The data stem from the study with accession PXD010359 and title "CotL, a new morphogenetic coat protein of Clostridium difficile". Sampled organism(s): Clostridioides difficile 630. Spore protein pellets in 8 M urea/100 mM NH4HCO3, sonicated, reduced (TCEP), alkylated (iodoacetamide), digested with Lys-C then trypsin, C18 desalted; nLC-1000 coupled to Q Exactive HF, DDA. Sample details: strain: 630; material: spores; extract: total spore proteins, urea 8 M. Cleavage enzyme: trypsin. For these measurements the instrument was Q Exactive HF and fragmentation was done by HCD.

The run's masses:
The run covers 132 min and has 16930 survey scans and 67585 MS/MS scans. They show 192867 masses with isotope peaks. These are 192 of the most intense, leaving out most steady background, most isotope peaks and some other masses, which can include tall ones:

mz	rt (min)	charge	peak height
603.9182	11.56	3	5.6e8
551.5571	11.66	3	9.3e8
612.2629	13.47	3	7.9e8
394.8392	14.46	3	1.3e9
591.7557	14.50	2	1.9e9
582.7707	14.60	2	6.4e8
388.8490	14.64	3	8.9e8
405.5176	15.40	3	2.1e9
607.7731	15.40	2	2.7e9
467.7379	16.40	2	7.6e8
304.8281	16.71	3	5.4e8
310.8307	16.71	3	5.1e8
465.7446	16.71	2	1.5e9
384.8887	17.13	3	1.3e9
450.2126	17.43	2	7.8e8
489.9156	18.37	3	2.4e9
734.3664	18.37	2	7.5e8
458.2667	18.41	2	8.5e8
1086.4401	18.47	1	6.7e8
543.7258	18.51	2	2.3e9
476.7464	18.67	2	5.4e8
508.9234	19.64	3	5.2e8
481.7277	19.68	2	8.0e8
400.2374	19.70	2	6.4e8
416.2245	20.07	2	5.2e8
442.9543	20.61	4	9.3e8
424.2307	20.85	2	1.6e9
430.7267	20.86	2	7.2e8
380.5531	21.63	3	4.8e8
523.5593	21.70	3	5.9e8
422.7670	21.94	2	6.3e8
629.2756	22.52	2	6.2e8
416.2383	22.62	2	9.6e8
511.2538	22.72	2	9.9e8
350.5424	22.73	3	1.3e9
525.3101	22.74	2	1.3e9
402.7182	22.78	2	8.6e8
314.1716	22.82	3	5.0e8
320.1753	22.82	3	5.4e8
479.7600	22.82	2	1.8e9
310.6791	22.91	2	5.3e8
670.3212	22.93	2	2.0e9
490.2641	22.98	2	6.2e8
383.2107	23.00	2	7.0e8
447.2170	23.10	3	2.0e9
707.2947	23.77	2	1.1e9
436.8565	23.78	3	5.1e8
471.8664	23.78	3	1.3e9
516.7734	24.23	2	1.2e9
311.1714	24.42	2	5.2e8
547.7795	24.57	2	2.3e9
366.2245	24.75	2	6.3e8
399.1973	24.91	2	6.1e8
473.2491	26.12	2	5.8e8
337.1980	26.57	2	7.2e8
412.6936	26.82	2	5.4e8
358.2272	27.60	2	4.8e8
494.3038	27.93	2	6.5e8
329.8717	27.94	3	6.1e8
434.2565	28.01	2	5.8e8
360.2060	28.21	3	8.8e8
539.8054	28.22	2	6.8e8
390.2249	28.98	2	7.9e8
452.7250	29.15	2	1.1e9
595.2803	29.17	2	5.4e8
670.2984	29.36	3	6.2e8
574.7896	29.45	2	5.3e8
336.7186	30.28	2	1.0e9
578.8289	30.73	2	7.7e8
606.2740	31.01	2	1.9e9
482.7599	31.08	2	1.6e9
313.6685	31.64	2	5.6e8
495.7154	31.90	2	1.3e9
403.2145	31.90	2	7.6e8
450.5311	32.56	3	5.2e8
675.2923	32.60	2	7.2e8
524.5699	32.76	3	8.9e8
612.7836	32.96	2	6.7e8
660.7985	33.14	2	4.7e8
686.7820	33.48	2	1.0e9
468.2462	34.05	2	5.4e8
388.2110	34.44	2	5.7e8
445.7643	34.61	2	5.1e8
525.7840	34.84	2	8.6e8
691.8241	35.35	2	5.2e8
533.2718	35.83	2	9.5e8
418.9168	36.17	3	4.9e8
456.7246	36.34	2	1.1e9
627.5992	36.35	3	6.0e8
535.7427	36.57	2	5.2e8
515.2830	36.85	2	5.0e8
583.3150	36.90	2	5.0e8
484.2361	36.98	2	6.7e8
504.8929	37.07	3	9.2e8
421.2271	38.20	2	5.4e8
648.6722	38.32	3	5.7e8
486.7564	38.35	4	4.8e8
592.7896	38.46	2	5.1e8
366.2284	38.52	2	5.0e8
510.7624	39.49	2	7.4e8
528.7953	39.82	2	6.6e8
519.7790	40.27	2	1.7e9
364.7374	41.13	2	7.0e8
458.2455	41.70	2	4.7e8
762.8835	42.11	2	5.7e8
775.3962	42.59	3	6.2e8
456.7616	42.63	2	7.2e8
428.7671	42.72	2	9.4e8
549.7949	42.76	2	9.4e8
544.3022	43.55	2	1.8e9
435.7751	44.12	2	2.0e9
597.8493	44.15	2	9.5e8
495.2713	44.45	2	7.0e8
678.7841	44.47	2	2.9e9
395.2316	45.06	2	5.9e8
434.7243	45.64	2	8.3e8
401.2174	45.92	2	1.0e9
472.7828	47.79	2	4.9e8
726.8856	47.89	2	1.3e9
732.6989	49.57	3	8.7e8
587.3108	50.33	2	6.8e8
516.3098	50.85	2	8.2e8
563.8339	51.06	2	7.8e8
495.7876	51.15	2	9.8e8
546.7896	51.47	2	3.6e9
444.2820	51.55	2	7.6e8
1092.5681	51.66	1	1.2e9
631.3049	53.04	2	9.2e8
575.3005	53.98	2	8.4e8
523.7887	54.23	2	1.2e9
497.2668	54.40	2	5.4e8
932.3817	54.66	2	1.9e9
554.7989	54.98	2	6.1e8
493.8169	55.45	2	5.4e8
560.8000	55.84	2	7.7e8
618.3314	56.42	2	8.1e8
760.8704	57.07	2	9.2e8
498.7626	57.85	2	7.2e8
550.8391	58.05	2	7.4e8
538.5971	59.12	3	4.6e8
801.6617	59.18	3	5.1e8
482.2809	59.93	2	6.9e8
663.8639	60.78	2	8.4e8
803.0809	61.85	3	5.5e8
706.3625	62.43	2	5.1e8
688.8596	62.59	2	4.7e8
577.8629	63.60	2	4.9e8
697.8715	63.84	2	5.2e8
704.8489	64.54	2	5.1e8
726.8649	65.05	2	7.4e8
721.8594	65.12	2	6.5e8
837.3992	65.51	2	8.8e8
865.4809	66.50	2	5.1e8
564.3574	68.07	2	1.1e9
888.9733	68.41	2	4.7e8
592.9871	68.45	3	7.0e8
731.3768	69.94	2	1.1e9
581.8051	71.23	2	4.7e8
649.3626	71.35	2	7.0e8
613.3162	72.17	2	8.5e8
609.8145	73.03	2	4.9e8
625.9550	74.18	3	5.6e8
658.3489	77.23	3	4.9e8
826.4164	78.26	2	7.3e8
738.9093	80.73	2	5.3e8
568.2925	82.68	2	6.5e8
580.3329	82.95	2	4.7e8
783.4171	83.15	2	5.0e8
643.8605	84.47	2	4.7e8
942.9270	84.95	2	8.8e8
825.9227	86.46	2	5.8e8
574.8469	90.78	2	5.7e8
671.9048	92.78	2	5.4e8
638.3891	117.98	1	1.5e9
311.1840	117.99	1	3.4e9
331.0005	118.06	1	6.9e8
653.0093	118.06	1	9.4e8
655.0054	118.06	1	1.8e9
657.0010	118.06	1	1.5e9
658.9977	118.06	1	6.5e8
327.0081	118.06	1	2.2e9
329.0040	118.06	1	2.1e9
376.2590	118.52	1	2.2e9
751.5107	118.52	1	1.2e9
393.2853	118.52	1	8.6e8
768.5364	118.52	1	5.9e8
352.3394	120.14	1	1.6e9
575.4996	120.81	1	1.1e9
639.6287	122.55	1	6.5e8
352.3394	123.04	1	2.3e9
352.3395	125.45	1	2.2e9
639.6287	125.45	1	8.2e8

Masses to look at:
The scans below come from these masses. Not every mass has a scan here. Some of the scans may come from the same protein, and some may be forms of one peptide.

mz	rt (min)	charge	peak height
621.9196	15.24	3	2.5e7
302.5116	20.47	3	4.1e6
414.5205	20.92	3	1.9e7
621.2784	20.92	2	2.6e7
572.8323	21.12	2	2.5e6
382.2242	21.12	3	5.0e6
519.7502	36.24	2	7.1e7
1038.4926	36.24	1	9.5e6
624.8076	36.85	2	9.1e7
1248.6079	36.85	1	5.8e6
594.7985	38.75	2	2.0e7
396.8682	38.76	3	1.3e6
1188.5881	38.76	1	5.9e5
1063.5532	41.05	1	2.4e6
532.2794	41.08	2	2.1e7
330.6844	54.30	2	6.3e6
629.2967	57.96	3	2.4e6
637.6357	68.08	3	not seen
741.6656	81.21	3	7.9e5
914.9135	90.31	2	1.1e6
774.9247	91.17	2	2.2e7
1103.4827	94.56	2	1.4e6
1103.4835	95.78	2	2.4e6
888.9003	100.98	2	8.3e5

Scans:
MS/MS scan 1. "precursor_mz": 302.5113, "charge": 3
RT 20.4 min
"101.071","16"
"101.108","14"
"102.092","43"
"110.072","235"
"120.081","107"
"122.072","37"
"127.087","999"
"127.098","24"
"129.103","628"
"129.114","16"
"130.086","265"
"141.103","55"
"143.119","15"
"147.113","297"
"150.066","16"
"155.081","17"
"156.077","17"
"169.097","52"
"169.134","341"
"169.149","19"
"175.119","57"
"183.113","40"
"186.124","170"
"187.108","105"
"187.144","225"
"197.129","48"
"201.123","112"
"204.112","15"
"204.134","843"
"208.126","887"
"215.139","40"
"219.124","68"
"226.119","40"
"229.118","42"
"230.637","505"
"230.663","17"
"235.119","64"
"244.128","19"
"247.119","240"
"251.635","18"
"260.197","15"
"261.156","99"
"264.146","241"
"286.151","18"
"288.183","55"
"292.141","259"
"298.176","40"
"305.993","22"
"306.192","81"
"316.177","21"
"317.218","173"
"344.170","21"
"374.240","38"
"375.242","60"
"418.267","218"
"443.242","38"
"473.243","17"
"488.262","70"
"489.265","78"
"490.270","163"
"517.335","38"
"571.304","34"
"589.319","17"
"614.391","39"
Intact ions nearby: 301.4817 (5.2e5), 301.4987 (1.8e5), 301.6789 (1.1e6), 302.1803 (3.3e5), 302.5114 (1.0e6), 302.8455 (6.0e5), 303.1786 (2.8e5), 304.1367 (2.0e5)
Annotated peaks: 147.113: y1 +K; 204.134: y2 +G; 317.218: y3 +I; 418.267: y4 +T; 517.335: y5 +V; 614.391: y6 +P; 155.081: b1 +(cam)-P; 292.141: b2 +H; 488.262: b4 +PV; 129.103: y1-18; 130.086: y1-17; 186.124: y2-18; 187.108: y2-17; 201.123: y4-17^2; 571.304: b5-18; 286.151: b5-18^2; 127.087: a1; 264.146: a2; 169.134: internal PV-28; 187.144: internal TI-28; 197.129: internal PV; 215.139: internal TI; 235.119: internal HP; 298.176: internal PVT; 101.108: imm K; 110.072: imm H
Top hit: (cam)-PHPVTIGK
Estimated confidence: moderate
Other candidates: PH(cam)PVTIGK [very low]

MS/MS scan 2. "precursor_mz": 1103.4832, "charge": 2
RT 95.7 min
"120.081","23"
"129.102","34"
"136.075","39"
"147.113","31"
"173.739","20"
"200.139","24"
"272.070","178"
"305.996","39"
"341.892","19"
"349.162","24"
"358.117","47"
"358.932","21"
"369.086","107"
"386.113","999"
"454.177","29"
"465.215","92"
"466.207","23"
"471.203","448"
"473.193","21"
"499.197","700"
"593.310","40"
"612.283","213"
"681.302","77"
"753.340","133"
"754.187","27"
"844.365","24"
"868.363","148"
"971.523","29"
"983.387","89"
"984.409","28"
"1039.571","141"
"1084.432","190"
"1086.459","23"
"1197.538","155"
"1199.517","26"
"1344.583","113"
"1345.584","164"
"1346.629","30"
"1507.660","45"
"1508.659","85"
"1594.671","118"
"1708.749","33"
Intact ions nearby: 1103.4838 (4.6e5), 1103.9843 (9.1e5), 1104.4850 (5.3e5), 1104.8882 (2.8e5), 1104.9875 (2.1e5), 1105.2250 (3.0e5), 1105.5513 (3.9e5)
Annotated peaks: 147.113: y1 +K; 465.215: y4 +GC(cam)T; 593.310: y5 +K; 753.340: y6 +C(cam); 868.363: y7 +D; 983.387: y8 +D; 1084.432: y9 +T; 1197.538: y10 +I; 1344.583: y11 +F; 1507.660: y12 +Y; 1594.671: y13 +S; 272.070: b2 +C(cam)Q(-nh3); 386.113: b3 +N; 499.197: b4 +L; 612.283: b5 +L; 129.102: y1-18; 369.086: b3-17; 681.302: b6-18; 844.365: b7-18; 358.117: a3; 471.203: a4; 120.081: imm F; 136.075: imm Y; 1345.584: y11 M+1
Top hit: C(cam)Q(-nh3)NLLSYFITDDC(cam)KGC(cam)TK
Estimated confidence: low
Other candidates: C(cam)QN(-nh3)LLSYFITDDC(cam)KGC(cam)TK [very low]

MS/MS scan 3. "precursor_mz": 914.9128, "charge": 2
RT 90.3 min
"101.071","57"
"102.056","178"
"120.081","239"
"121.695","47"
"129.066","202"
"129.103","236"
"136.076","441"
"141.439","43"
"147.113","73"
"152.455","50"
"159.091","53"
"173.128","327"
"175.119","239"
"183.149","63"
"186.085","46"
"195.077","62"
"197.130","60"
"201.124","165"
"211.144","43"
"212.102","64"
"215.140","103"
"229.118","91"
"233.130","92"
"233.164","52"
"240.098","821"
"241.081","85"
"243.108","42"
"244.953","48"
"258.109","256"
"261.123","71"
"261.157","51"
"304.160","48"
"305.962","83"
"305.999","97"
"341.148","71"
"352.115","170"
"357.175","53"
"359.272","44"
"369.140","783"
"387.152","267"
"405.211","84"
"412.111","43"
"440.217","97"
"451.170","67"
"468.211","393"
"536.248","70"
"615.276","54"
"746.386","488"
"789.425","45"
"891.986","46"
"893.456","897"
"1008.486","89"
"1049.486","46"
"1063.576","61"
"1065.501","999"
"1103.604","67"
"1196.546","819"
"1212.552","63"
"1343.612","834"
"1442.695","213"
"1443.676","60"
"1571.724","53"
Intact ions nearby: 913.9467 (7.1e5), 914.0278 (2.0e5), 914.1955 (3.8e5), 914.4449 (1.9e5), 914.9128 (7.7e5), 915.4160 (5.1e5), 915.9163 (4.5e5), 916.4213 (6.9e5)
Annotated peaks: 175.119: y1 +R; 304.160: y2 +E; 405.211: y3 +T; 536.248: y4 +M; 746.386: y6 +PL; 893.456: y7 +F; 1008.486: y8 +D; 1065.501: y9 +G; 1196.546: y10 +M; 1343.612: y11 +F; 1442.695: y12 +V; 1571.724: y13 +E; 258.109: b2 +EQ; 387.152: b3 +E; 240.098: b2-18; 241.081: b2-17; 369.140: b3-18; 468.211: b4-18; 615.276: b5-18; 102.056: a1; 183.149: internal PL-28; 201.124: internal EV-28; 211.144: internal PL; 229.118: internal EV; 357.175: internal QEV; 101.071: imm Q; 120.081: imm F
Top hit: EQEVFMGDFPLMTER
Estimated confidence: very high
Other candidates: n/a

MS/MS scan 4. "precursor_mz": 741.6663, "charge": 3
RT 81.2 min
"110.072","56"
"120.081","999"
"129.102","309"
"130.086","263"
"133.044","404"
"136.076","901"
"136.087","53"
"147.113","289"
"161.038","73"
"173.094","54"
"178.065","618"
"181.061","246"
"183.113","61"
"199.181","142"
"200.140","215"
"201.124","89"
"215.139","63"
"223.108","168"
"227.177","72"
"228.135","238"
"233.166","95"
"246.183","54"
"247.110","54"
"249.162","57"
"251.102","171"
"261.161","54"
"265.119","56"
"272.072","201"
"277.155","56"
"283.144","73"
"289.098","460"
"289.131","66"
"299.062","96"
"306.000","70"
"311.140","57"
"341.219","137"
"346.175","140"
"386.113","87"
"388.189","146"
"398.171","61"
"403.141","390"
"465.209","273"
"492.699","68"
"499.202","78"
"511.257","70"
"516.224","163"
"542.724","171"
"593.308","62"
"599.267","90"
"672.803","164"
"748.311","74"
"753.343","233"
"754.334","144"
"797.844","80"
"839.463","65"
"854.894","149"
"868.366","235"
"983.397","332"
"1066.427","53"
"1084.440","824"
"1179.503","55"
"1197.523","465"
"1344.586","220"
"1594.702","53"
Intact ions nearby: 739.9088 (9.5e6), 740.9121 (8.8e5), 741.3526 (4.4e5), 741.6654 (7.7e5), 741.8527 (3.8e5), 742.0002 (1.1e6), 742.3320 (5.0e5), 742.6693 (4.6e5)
Annotated peaks: 147.113: y1 +K; 465.209: y4 +GC(cam)T; 593.308: y5 +K; 753.343: y6 +C(cam); 868.366: y7 +D; 983.397: y8 +D; 1084.440: y9 +T; 542.724: y9^2; 1197.523: y10 +I; 599.267: y10^2; 1344.586: y11 +F; 672.803: y11^2; 754.334: y12^2 +Y; 1594.702: y13 +S; 797.844: y13^2; 289.098: b2 +C(cam)Q; 403.141: b3 +N; 516.224: b4 +L; 129.102: y1-18; 130.086: y1-17; 1066.427: y9-18; 1179.503: y10-18; 272.072: b2-17; 386.113: b3-17; 499.202: b4-17; 133.044: a1; 183.113: internal LS-18; 199.181: internal LL-28; 200.140: internal NL-28; 201.124: internal LS; 215.139: internal IT; 223.108: internal SY-28; 227.177: internal LL; 228.135: internal NL; 233.166: internal FI-28; 251.102: internal SY; 261.161: internal FI; 283.144: internal YF-28; 289.131: internal C(cam)K; 311.140: internal YF; 341.219: internal NLL; 398.171: internal SYF; 511.257: internal LSYF; 120.081: imm F; 136.076: imm Y
Top hit: C(cam)QNLLSYFITDDC(cam)KGC(cam)TK
Estimated confidence: very high
Other candidates: n/a

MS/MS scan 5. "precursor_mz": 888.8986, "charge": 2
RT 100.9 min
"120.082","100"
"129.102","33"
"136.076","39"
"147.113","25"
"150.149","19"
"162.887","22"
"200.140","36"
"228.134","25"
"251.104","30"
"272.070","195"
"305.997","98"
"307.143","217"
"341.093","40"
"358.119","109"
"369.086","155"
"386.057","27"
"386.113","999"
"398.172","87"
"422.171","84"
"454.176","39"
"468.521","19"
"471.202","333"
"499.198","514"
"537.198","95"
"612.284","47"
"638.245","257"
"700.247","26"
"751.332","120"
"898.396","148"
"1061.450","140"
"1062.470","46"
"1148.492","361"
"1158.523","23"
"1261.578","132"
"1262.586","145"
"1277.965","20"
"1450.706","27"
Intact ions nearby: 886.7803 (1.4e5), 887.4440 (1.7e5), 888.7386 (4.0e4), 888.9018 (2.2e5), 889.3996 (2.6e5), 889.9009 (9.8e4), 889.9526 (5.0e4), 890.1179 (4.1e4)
Against scan 4, the neutral mass is about 446.19 Da lighter. Recurring here: scan 4's y1. Moved by the same mass: that scan's y6 to 307.143 (y2 here), y7 to 422.171 (y3 here), y8 to 537.198 (y4 here), y9 to 638.245 (y5 here), y10 to 751.332 (y6 here).
Annotated peaks: 147.113: y1 +K; 307.143: y2 +C(cam); 422.171: y3 +D; 537.198: y4 +D; 638.245: y5 +T; 751.332: y6 +I; 898.396: y7 +F; 1148.492: y9 +SY; 1261.578: y10 +L; 129.102: y1-18; 272.070: b2-17; 386.113: b3-17; 499.198: b4-17; 612.284: b5-17; 200.140: internal NL-28; 228.134: internal NL; 251.104: internal SY; 398.172: internal SYF; 120.082: imm F; 136.076: imm Y; 1262.586: y10 M+1
Top hit: C(cam)QNLLSYFITDDC(cam)K
Estimated confidence: very high
Other candidates: n/a

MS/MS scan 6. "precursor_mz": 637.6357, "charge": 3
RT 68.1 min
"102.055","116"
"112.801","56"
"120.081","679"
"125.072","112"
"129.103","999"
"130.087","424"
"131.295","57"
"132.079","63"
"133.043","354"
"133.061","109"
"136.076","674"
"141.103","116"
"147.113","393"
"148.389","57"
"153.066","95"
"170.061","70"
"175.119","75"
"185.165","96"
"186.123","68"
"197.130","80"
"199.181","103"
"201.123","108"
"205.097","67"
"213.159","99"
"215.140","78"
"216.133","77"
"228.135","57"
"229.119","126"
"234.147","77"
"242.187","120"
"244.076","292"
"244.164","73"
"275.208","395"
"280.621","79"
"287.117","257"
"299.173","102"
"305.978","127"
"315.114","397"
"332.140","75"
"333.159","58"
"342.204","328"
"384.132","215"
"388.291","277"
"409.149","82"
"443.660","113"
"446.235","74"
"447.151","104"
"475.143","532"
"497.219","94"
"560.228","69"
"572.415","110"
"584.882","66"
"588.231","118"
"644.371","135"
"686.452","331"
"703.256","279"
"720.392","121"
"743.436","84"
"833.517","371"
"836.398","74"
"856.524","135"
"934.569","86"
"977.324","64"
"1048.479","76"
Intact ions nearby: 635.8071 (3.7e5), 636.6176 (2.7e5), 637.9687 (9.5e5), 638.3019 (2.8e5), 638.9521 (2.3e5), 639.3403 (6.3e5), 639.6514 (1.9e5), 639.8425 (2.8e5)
Annotated peaks: 147.113: y1 +K; 275.208: y2 +K; 388.291: y3 +I; 572.415: y5 +AI; 686.452: y6 +N; 833.517: y7 +F; 934.569: y8 +T; 244.076: b2 +(+26)-C(cam)G; 315.114: b3 +A; 475.143: b4 +C(cam); 588.231: b5 +I; 703.256: b6 +D; 977.324: b8 +NC(cam); 129.103: y1-18; 130.087: y1-17; 287.117: a3; 447.151: a4; 560.228: a5; 201.123: internal ID-28; 229.119: internal ID; 242.187: internal IK; 299.173: internal NAI; 333.159: internal FNA; 120.081: imm F; 133.043: imm C(cam)
Top hit: (+26)-C(cam)GAC(cam)IDNC(cam)TFNAIIKK
Estimated confidence: high
Other candidates: n/a

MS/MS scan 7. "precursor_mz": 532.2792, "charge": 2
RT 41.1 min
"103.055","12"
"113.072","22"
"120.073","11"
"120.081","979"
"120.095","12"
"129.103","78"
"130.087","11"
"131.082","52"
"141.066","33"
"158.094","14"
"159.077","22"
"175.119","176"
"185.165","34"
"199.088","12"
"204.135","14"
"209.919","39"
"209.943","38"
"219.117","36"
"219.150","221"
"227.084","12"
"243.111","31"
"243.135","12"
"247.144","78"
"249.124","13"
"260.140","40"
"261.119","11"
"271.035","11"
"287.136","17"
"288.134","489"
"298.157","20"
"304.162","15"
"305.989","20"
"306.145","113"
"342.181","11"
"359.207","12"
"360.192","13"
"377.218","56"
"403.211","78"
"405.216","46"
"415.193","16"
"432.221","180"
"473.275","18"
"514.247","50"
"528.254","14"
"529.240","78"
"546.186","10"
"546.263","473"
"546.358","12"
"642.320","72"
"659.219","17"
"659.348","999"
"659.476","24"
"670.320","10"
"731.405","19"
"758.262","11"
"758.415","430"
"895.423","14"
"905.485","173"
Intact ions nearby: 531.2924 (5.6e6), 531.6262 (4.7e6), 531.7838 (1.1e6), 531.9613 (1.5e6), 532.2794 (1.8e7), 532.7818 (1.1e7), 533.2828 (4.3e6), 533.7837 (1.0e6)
Annotated peaks: 175.119: y1 +R; 304.162: y2 +E; 432.221: y4 +GA; 546.263: y5 +N; 659.348: y6 +I; 758.415: y7 +V; 905.485: y8 +F; 159.077: b2 +GT; 306.145: b3 +F; 405.216: b4 +V; 158.094: y1-17; 287.136: y2-17; 415.193: y4-17; 528.254: y5-18; 529.240: y5-17; 642.320: y6-17; 141.066: b2-18; 288.134: b3-18; 131.082: a2; 377.218: a4; 219.150: internal FV-28; 243.111: internal NGA; 247.144: internal FV; 249.124: internal TF; 120.081: imm F
Top hit: GTFVINGAER
Estimated confidence: very high
Other candidates: n/a

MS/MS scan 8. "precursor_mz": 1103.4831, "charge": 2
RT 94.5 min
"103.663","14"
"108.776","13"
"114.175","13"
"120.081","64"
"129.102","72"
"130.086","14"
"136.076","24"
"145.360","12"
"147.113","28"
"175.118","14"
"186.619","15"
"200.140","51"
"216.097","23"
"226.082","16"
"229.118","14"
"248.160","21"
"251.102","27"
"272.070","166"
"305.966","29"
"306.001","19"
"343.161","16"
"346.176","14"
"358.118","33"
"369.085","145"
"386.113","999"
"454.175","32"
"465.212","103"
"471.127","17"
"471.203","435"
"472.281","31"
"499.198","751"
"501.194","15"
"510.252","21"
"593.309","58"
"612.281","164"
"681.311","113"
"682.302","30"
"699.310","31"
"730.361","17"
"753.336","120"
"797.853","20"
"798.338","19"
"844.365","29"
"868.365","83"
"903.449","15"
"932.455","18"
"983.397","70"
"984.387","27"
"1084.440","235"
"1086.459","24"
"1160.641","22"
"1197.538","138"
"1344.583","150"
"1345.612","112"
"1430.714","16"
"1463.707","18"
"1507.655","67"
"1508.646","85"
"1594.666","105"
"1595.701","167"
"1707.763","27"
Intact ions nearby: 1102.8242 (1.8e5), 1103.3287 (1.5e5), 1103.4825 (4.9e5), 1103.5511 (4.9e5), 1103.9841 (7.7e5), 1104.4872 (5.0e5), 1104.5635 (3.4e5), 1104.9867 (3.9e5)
Annotated peaks: 147.113: y1 +K; 248.160: y2 +T; 465.212: y4 +GC(cam); 593.309: y5 +K; 753.336: y6 +C(cam); 868.365: y7 +D; 983.397: y8 +D; 1084.440: y9 +T; 1344.583: y11 +FI; 1507.655: y12 +Y; 797.853: y13^2 +S; 1707.763: y14 +L; 272.070: b2 +C(cam)Q(-nh3); 386.113: b3 +N; 499.198: b4 +L; 612.281: b5 +L; 699.310: b6 +S; 129.102: y1-18; 130.086: y1-17; 369.085: b3-17; 844.365: b7-18; 358.118: a3; 471.203: a4; 226.082: internal Q(-nh3)N; 251.102: internal SY; 120.081: imm F; 136.076: imm Y; 1508.646: y12 M+1
Top hit: C(cam)Q(-nh3)NLLSYFITDDC(cam)KGC(cam)TK
Estimated confidence: low
Other candidates: C(cam)QN(-nh3)LLSYFITDDC(cam)KGC(cam)TK [very low]

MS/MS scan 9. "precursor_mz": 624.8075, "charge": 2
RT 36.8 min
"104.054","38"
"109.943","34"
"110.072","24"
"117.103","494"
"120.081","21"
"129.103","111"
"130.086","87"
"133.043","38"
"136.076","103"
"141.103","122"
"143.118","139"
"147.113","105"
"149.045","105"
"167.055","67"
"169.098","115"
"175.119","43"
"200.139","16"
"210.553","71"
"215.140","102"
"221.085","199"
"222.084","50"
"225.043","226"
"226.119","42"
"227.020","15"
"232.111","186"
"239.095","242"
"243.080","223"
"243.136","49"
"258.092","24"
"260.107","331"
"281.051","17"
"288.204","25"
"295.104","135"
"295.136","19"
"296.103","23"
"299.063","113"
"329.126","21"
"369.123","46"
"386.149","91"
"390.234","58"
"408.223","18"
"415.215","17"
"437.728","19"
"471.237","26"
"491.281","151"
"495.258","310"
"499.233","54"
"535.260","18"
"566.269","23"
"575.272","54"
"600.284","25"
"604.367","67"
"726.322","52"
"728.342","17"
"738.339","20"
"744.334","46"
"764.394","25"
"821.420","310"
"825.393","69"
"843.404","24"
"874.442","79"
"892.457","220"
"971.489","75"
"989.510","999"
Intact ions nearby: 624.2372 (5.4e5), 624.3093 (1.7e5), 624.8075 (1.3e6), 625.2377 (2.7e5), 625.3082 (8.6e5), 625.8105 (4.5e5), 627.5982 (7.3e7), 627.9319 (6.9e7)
Annotated peaks: 147.113: y1 +K; 390.234: y4 +GSV; 491.281: y5 +T; 604.367: y6 +I; 764.394: y7 +C(cam); 821.420: y8 +G; 892.457: y9 +A; 989.510: y10 +P; 495.258: y10^2; 575.272: y11^2 +C(cam); 260.107: b2 +VC(cam); 129.103: y1-18; 130.086: y1-17; 874.442: y9-18; 437.728: y9-18^2; 971.489: y10-18; 566.269: y11-18^2; 232.111: a2; 141.103: internal PA-28; 169.098: internal PA; 215.140: internal IT; 226.119: internal PAG; 258.092: internal C(cam)P; 329.126: internal C(cam)PA; 386.149: internal C(cam)PAG; 499.233: internal PAGC(cam)I; 600.284: internal PAGC(cam)IT; 133.043: imm C(cam)
Top hit: VC(cam)PAGC(cam)ITGSVK
Estimated confidence: very high
Other candidates: n/a

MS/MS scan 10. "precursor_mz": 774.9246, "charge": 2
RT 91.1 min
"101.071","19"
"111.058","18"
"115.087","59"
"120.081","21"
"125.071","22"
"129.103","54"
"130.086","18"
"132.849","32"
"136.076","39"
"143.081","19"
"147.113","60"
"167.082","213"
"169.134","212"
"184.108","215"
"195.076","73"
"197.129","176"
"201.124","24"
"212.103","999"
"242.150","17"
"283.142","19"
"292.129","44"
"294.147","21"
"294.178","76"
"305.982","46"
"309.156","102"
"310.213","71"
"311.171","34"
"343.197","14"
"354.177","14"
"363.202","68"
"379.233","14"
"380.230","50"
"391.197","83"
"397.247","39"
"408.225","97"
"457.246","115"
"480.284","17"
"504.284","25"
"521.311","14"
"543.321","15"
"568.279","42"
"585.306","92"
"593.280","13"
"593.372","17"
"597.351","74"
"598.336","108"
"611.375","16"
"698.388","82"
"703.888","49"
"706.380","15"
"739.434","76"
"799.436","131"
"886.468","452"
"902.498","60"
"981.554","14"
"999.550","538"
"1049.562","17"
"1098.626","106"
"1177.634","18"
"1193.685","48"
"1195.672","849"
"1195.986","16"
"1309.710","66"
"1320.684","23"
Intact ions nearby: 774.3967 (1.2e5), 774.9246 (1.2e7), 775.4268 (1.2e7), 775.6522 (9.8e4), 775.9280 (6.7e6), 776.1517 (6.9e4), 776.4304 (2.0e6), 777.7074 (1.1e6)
Annotated peaks: 147.113: y1 +K; 294.178: y2 +F; 457.246: y3 +Y; 585.306: y4 +Q; 698.388: y5 +L; 799.436: y6 +T; 886.468: y7 +S; 999.550: y8 +L; 1098.626: y9 +V; 1195.672: y10 +P; 598.336: y10^2; 1309.710: y11 +N; 703.888: y12^2 +P; 143.081: b2 +AA; 354.177: b4 +PN; 129.103: y1-18; 130.086: y1-17; 568.279: y4-17; 125.071: b2-18; 115.087: a2; 169.134: internal PV-28; 184.108: internal PN-28; 197.129: internal PV; 201.124: internal LS; 212.103: internal PN; 242.150: internal LQ; 283.142: internal APN; 292.129: internal QY; 309.156: internal PNP; 310.213: internal PVL; 311.171: internal NPV; 343.197: internal TLQ; 397.247: internal PVLS; 408.225: internal PNPV; 521.311: internal PNPVL; 611.375: internal PVLSTL; 101.071: imm Q; 120.081: imm F; 136.076: imm Y
Top hit: AAPNPVLSTLQYFK
Estimated confidence: very high
Other candidates: n/a

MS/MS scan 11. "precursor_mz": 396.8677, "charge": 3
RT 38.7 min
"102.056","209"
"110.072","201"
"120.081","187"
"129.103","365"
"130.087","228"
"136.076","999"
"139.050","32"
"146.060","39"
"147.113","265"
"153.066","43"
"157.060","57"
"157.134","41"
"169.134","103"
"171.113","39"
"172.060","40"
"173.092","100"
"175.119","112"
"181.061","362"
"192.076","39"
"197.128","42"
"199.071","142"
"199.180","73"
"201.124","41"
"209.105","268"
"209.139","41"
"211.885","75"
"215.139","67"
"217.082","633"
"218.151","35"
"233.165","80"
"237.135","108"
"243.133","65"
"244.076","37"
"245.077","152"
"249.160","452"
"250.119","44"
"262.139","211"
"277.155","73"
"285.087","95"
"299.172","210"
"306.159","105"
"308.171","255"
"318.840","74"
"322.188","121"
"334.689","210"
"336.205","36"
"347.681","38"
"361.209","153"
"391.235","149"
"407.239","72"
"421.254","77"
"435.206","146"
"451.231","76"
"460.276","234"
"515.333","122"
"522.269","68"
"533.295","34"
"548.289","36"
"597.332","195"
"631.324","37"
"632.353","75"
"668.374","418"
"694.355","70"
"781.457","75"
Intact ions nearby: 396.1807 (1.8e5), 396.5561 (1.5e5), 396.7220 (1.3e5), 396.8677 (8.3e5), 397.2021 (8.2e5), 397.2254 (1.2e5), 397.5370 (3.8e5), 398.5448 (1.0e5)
Annotated peaks: 147.113: y1 +K; 262.139: y2 +D; 361.209: y3 +V; 460.276: y4 +V; 597.332: y5 +H; 299.172: y5^2; 668.374: y6 +A; 334.689: y6^2; 781.457: y7 +I; 391.235: y7^2; 245.077: b2 +DE; 129.103: y1-18; 130.087: y1-17; 217.082: a2; 209.105: internal AH; 209.139: internal HV-28; 237.135: internal HV; 249.160: internal YI-28; 277.155: internal YI; 308.171: internal AHV; 322.188: internal IAH; 336.205: internal HVV; 407.239: internal AHVV; 421.254: internal IAHV; 451.231: internal HVVD; 102.056: imm E; 110.072: imm H; 136.076: imm Y
Top hit: DEYIAHVVDK
Estimated confidence: very high
Other candidates: n/a

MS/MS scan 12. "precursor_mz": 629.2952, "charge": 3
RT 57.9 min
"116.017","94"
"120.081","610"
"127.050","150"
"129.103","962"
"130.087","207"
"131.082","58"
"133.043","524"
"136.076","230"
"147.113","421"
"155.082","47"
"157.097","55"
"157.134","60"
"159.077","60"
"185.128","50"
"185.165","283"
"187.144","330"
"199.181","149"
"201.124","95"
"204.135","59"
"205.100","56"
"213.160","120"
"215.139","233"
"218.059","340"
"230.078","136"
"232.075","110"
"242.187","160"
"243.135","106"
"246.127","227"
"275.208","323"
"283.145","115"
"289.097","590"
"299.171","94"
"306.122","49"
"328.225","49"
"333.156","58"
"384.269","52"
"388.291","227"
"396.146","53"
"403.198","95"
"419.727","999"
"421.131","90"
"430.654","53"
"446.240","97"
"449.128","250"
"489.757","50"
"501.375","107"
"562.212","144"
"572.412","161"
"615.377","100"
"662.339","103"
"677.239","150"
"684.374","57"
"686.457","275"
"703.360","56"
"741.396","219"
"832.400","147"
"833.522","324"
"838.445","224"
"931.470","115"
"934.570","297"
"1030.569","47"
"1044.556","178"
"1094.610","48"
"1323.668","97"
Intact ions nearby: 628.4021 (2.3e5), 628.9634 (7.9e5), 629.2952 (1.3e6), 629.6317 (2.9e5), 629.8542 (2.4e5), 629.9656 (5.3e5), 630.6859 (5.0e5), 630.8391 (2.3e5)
Annotated peaks: 147.113: y1 +K; 275.208: y2 +K; 388.291: y3 +I; 501.375: y4 +I; 572.412: y5 +A; 686.457: y6 +N; 833.522: y7 +F; 934.570: y8 +T; 1094.610: y9 +C(cam); 1323.668: y11 +DN; 662.339: y11^2; 218.059: b2 +C(cam)G; 289.097: b3 +A; 449.128: b4 +C(cam); 562.212: b5 +I; 677.239: b6 +D; 129.103: y1-18; 130.087: y1-17; 133.043: a1; 421.131: a4; 157.134: internal AI-28; 185.128: internal AI; 230.078: internal DN; 232.075: internal AC(cam); 242.187: internal IK; 299.171: internal NAI; 333.156: internal FNA; 446.240: internal FNAI; 120.081: imm F
Top hit: C(cam)GAC(cam)IDNC(cam)TFNAIIKK with an M+1 precursor
Estimated confidence: very high
Other candidates: n/a

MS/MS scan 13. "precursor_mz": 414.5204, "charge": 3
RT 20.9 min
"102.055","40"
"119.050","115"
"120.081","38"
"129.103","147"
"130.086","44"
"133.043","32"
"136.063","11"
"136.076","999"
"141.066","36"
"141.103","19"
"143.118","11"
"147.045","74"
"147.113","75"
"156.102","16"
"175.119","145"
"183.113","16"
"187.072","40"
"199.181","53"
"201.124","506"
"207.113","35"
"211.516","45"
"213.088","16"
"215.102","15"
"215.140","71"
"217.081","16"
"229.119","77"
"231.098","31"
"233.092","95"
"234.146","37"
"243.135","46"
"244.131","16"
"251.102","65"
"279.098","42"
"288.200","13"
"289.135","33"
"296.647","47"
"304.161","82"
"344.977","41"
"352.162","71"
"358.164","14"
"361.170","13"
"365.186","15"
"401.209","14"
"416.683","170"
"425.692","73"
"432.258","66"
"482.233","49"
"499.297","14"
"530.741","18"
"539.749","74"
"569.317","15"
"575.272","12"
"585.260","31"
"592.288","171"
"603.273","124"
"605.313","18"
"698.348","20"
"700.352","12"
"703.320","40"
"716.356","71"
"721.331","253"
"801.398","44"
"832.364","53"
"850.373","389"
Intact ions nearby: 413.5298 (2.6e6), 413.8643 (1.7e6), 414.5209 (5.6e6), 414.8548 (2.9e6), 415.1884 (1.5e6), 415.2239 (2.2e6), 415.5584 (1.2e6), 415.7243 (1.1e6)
Annotated peaks: 175.119: y1 +R; 304.161: y2 +E; 432.258: y3 +K; 592.288: y4 +C(cam); 296.647: y4^2; 721.331: y5 +E; 361.170: y5^2; 850.373: y6 +E; 425.692: y6^2; 482.233: y7^2 +I; 539.749: y8^2 +D; 279.098: b2 +YD; 703.320: y5-18; 352.162: y5-18^2; 832.364: y6-18; 416.683: y6-18^2; 530.741: y8-18^2; 251.102: a2; 201.124: internal DI-28; 215.140: internal IE-28; 229.119: internal DI; 243.135: internal IE; 289.135: internal C(cam)K; 358.164: internal DIE; 102.055: imm E; 133.043: imm C(cam); 136.076: imm Y
Top hit: YDIEEC(cam)KER
Estimated confidence: very high
Other candidates: n/a

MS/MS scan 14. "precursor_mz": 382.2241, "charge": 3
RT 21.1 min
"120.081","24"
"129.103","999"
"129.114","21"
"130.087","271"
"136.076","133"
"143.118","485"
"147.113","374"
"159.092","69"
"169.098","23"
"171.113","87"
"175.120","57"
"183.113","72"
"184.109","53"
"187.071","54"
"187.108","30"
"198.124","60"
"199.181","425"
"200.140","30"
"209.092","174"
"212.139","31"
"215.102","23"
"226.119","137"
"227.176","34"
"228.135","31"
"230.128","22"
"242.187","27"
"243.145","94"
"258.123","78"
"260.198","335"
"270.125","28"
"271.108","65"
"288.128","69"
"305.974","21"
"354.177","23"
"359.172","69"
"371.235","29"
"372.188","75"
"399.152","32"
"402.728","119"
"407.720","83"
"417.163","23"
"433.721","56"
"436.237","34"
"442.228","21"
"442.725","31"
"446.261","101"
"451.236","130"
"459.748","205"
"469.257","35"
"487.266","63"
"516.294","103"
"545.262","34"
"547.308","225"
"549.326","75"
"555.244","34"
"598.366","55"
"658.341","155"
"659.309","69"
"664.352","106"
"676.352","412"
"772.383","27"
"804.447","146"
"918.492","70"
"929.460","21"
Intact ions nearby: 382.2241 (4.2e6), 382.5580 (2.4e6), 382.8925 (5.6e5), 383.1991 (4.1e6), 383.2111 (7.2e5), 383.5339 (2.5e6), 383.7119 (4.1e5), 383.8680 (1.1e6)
Annotated peaks: 147.113: y1 +K; 260.198: y2 +I; 446.261: y4 +GE; 547.308: y5 +T; 676.352: y6 +E; 804.447: y7 +K; 402.728: y7^2; 918.492: y8 +N; 459.748: y8^2; 516.294: y9^2 +I; 227.176: b2 +LI; 129.103: y1-18; 130.087: y1-17; 242.187: y2-18; 658.341: y6-18; 451.236: y8-17^2; 199.181: a2; 187.071: internal GE; 200.140: internal IN-28; 228.135: internal IN; 243.145: internal NK; 354.177: internal NKE-18; 372.188: internal NKE; 417.163: internal ETGE
Top hit: LINKETGEIK
Estimated confidence: very high
Other candidates: n/a

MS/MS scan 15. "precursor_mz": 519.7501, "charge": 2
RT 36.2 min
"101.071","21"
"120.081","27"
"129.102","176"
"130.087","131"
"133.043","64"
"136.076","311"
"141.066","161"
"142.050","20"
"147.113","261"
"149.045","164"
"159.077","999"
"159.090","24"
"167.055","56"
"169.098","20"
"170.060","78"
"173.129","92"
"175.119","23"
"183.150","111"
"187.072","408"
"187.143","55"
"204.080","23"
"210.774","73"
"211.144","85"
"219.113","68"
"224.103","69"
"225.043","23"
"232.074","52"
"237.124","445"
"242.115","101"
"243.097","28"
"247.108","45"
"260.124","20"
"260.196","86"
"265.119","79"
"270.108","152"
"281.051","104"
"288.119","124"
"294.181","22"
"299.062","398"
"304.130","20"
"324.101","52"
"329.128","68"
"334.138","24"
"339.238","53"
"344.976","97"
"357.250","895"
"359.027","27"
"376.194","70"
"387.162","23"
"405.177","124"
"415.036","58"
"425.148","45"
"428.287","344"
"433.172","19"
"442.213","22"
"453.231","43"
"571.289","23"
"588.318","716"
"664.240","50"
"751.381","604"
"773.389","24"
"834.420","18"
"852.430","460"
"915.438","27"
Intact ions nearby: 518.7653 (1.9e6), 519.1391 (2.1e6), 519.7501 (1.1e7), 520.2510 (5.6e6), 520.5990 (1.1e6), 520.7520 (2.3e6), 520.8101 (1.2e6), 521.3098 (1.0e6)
Annotated peaks: 147.113: y1 +K; 260.196: y2 +L; 357.250: y3 +P; 428.287: y4 +A; 588.318: y5 +C(cam); 751.381: y6 +Y; 376.194: y6^2; 852.430: y7 +T; 187.072: b2 +DA; 288.119: b3 +T; 129.102: y1-18; 130.087: y1-17; 339.238: y3-18; 571.289: y5-17; 834.420: y7-18; 453.231: y8-18^2; 270.108: b3-18; 433.172: b4-18; 664.240: b6-18; 159.077: a2; 260.124: a3; 169.098: internal AP; 183.150: internal PL-28; 204.080: internal C(cam)A-28; 211.144: internal PL; 232.074: internal C(cam)A; 237.124: internal TY-28; 247.108: internal TY-18; 265.119: internal TY; 324.101: internal YC(cam); 329.128: internal C(cam)AP; 425.148: internal TYC(cam); 442.213: internal C(cam)APL; 133.043: imm C(cam); 136.076: imm Y
Top hit: DATYC(cam)APLK
Estimated confidence: very high
Other candidates: n/a

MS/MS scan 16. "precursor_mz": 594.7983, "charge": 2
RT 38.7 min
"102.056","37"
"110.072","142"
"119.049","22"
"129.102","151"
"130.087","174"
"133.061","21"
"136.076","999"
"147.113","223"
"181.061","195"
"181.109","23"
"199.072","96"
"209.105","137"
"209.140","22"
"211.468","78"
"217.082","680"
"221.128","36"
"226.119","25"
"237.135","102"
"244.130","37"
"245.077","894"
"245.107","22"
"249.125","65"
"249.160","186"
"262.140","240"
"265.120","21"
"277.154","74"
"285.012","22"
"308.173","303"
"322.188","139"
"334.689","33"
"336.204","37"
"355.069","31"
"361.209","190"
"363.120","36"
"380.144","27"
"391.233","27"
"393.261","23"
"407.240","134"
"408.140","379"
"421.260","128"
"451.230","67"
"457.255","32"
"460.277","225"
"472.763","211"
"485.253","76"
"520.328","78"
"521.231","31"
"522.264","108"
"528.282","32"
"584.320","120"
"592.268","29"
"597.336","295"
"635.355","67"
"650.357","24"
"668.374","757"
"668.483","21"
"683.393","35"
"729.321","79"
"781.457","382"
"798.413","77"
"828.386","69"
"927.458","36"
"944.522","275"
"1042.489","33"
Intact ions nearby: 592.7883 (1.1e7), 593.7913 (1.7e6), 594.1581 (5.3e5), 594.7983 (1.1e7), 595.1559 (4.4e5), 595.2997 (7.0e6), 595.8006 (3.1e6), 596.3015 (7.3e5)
The same neutral mass as scan 11, in a different charge state and at about the same time. Recurring here: scan 11's y2, y3, y4, y5, y6, y6^2, y7 and y7^2.
Annotated peaks: 147.113: y1 +K; 262.140: y2 +D; 361.209: y3 +V; 460.277: y4 +V; 597.336: y5 +H; 668.374: y6 +A; 334.689: y6^2; 781.457: y7 +I; 391.233: y7^2; 944.522: y8 +Y; 472.763: y8^2; 245.077: b2 +DE; 408.140: b3 +Y; 592.268: b5 +IA; 729.321: b6 +H; 828.386: b7 +V; 927.458: b8 +V; 1042.489: b9 +D; 129.102: y1-18; 130.087: y1-17; 244.130: y2-18; 650.357: y6-18; 528.282: y9-18^2; 217.082: a2; 380.144: a3; 181.109: internal AH-28; 209.105: internal AH; 209.140: internal HV-28; 237.135: internal HV; 249.160: internal YI-28; 277.154: internal YI; 308.173: internal AHV; 322.188: internal IAH; 336.204: internal HVV; 407.240: internal AHVV; 421.260: internal IAHV; 451.230: internal HVVD; 485.253: internal YIAH; 102.056: imm E; 110.072: imm H; 136.076: imm Y
Top hit: DEYIAHVVDK
Estimated confidence: very high
Other candidates: n/a

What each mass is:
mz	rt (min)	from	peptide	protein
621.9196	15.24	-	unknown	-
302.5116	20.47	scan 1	(cam)-PHPVTIGK (site uncertain)	rpoB
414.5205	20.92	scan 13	YDIEEC(cam)KER	rpoB
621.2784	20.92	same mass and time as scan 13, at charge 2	YDIEEC(cam)KER	rpoB
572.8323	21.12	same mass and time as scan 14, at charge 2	LINKETGEIK	rpoB
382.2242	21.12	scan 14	LINKETGEIK	rpoB
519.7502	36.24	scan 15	DATYC(cam)APLK	rpoB
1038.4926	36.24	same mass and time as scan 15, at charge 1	DATYC(cam)APLK	rpoB
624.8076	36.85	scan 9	VC(cam)PAGC(cam)ITGSVK	Iron-only hydrogenase,electron-transferring subunit HymB-like (Q180Q4)
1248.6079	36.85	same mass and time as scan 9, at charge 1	VC(cam)PAGC(cam)ITGSVK	Iron-only hydrogenase,electron-transferring subunit HymB-like (Q180Q4)
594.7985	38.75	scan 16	DEYIAHVVDK	Iron-only hydrogenase,electron-transferring subunit HymB-like (Q180Q4)
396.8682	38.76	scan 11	DEYIAHVVDK	Iron-only hydrogenase,electron-transferring subunit HymB-like (Q180Q4)
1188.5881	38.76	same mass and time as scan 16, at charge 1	DEYIAHVVDK	Iron-only hydrogenase,electron-transferring subunit HymB-like (Q180Q4)
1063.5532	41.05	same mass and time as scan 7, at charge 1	GTFVINGAER	rpoB
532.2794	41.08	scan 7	GTFVINGAER	rpoB
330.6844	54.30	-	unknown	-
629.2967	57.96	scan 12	C(cam)GAC(cam)IDNC(cam)TFNAIIKK with an M+1 precursor	Iron-only hydrogenase,electron-transferring subunit HymB-like (Q180Q4)
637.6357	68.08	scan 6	(+26)-C(cam)GAC(cam)IDNC(cam)TFNAIIKK	Iron-only hydrogenase,electron-transferring subunit HymB-like (Q180Q4)
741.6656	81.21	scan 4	C(cam)QNLLSYFITDDC(cam)KGC(cam)TK	Iron-only hydrogenase,electron-transferring subunit HymB-like (Q180Q4)
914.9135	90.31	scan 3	EQEVFMGDFPLMTER	rpoB
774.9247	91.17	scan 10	AAPNPVLSTLQYFK	Iron-only hydrogenase,electron-transferring subunit HymB-like (Q180Q4)
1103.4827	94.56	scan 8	C(cam)Q(-nh3)NLLSYFITDDC(cam)KGC(cam)TK (only a guess)	Iron-only hydrogenase,electron-transferring subunit HymB-like (Q180Q4), if the peptide is right
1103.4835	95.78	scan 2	C(cam)Q(-nh3)NLLSYFITDDC(cam)KGC(cam)TK (only a guess)	Iron-only hydrogenase,electron-transferring subunit HymB-like (Q180Q4), if the peptide is right
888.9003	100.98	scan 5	C(cam)QNLLSYFITDDC(cam)K	Iron-only hydrogenase,electron-transferring subunit HymB-like (Q180Q4)

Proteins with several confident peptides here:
- Scans 1, 3, 7, 13, 14 and 15: 6 peptides of DNA-directed RNA polymerase subunit beta (rpoB, Q18CF1). These scans cover residues 2-9, 75-92 and 97-131 of its 1238 residues.
- Scans 4, 5, 6, 9, 10, 11, 12 and 16: 6 peptides of Iron-only hydrogenase,electron-transferring subunit HymB-like (CD630_34060, Q180Q4). These scans cover residues 538-561, 568-585, 589-600 and 613-628 of its 628 residues. Scans 2 and 8 may belong here too.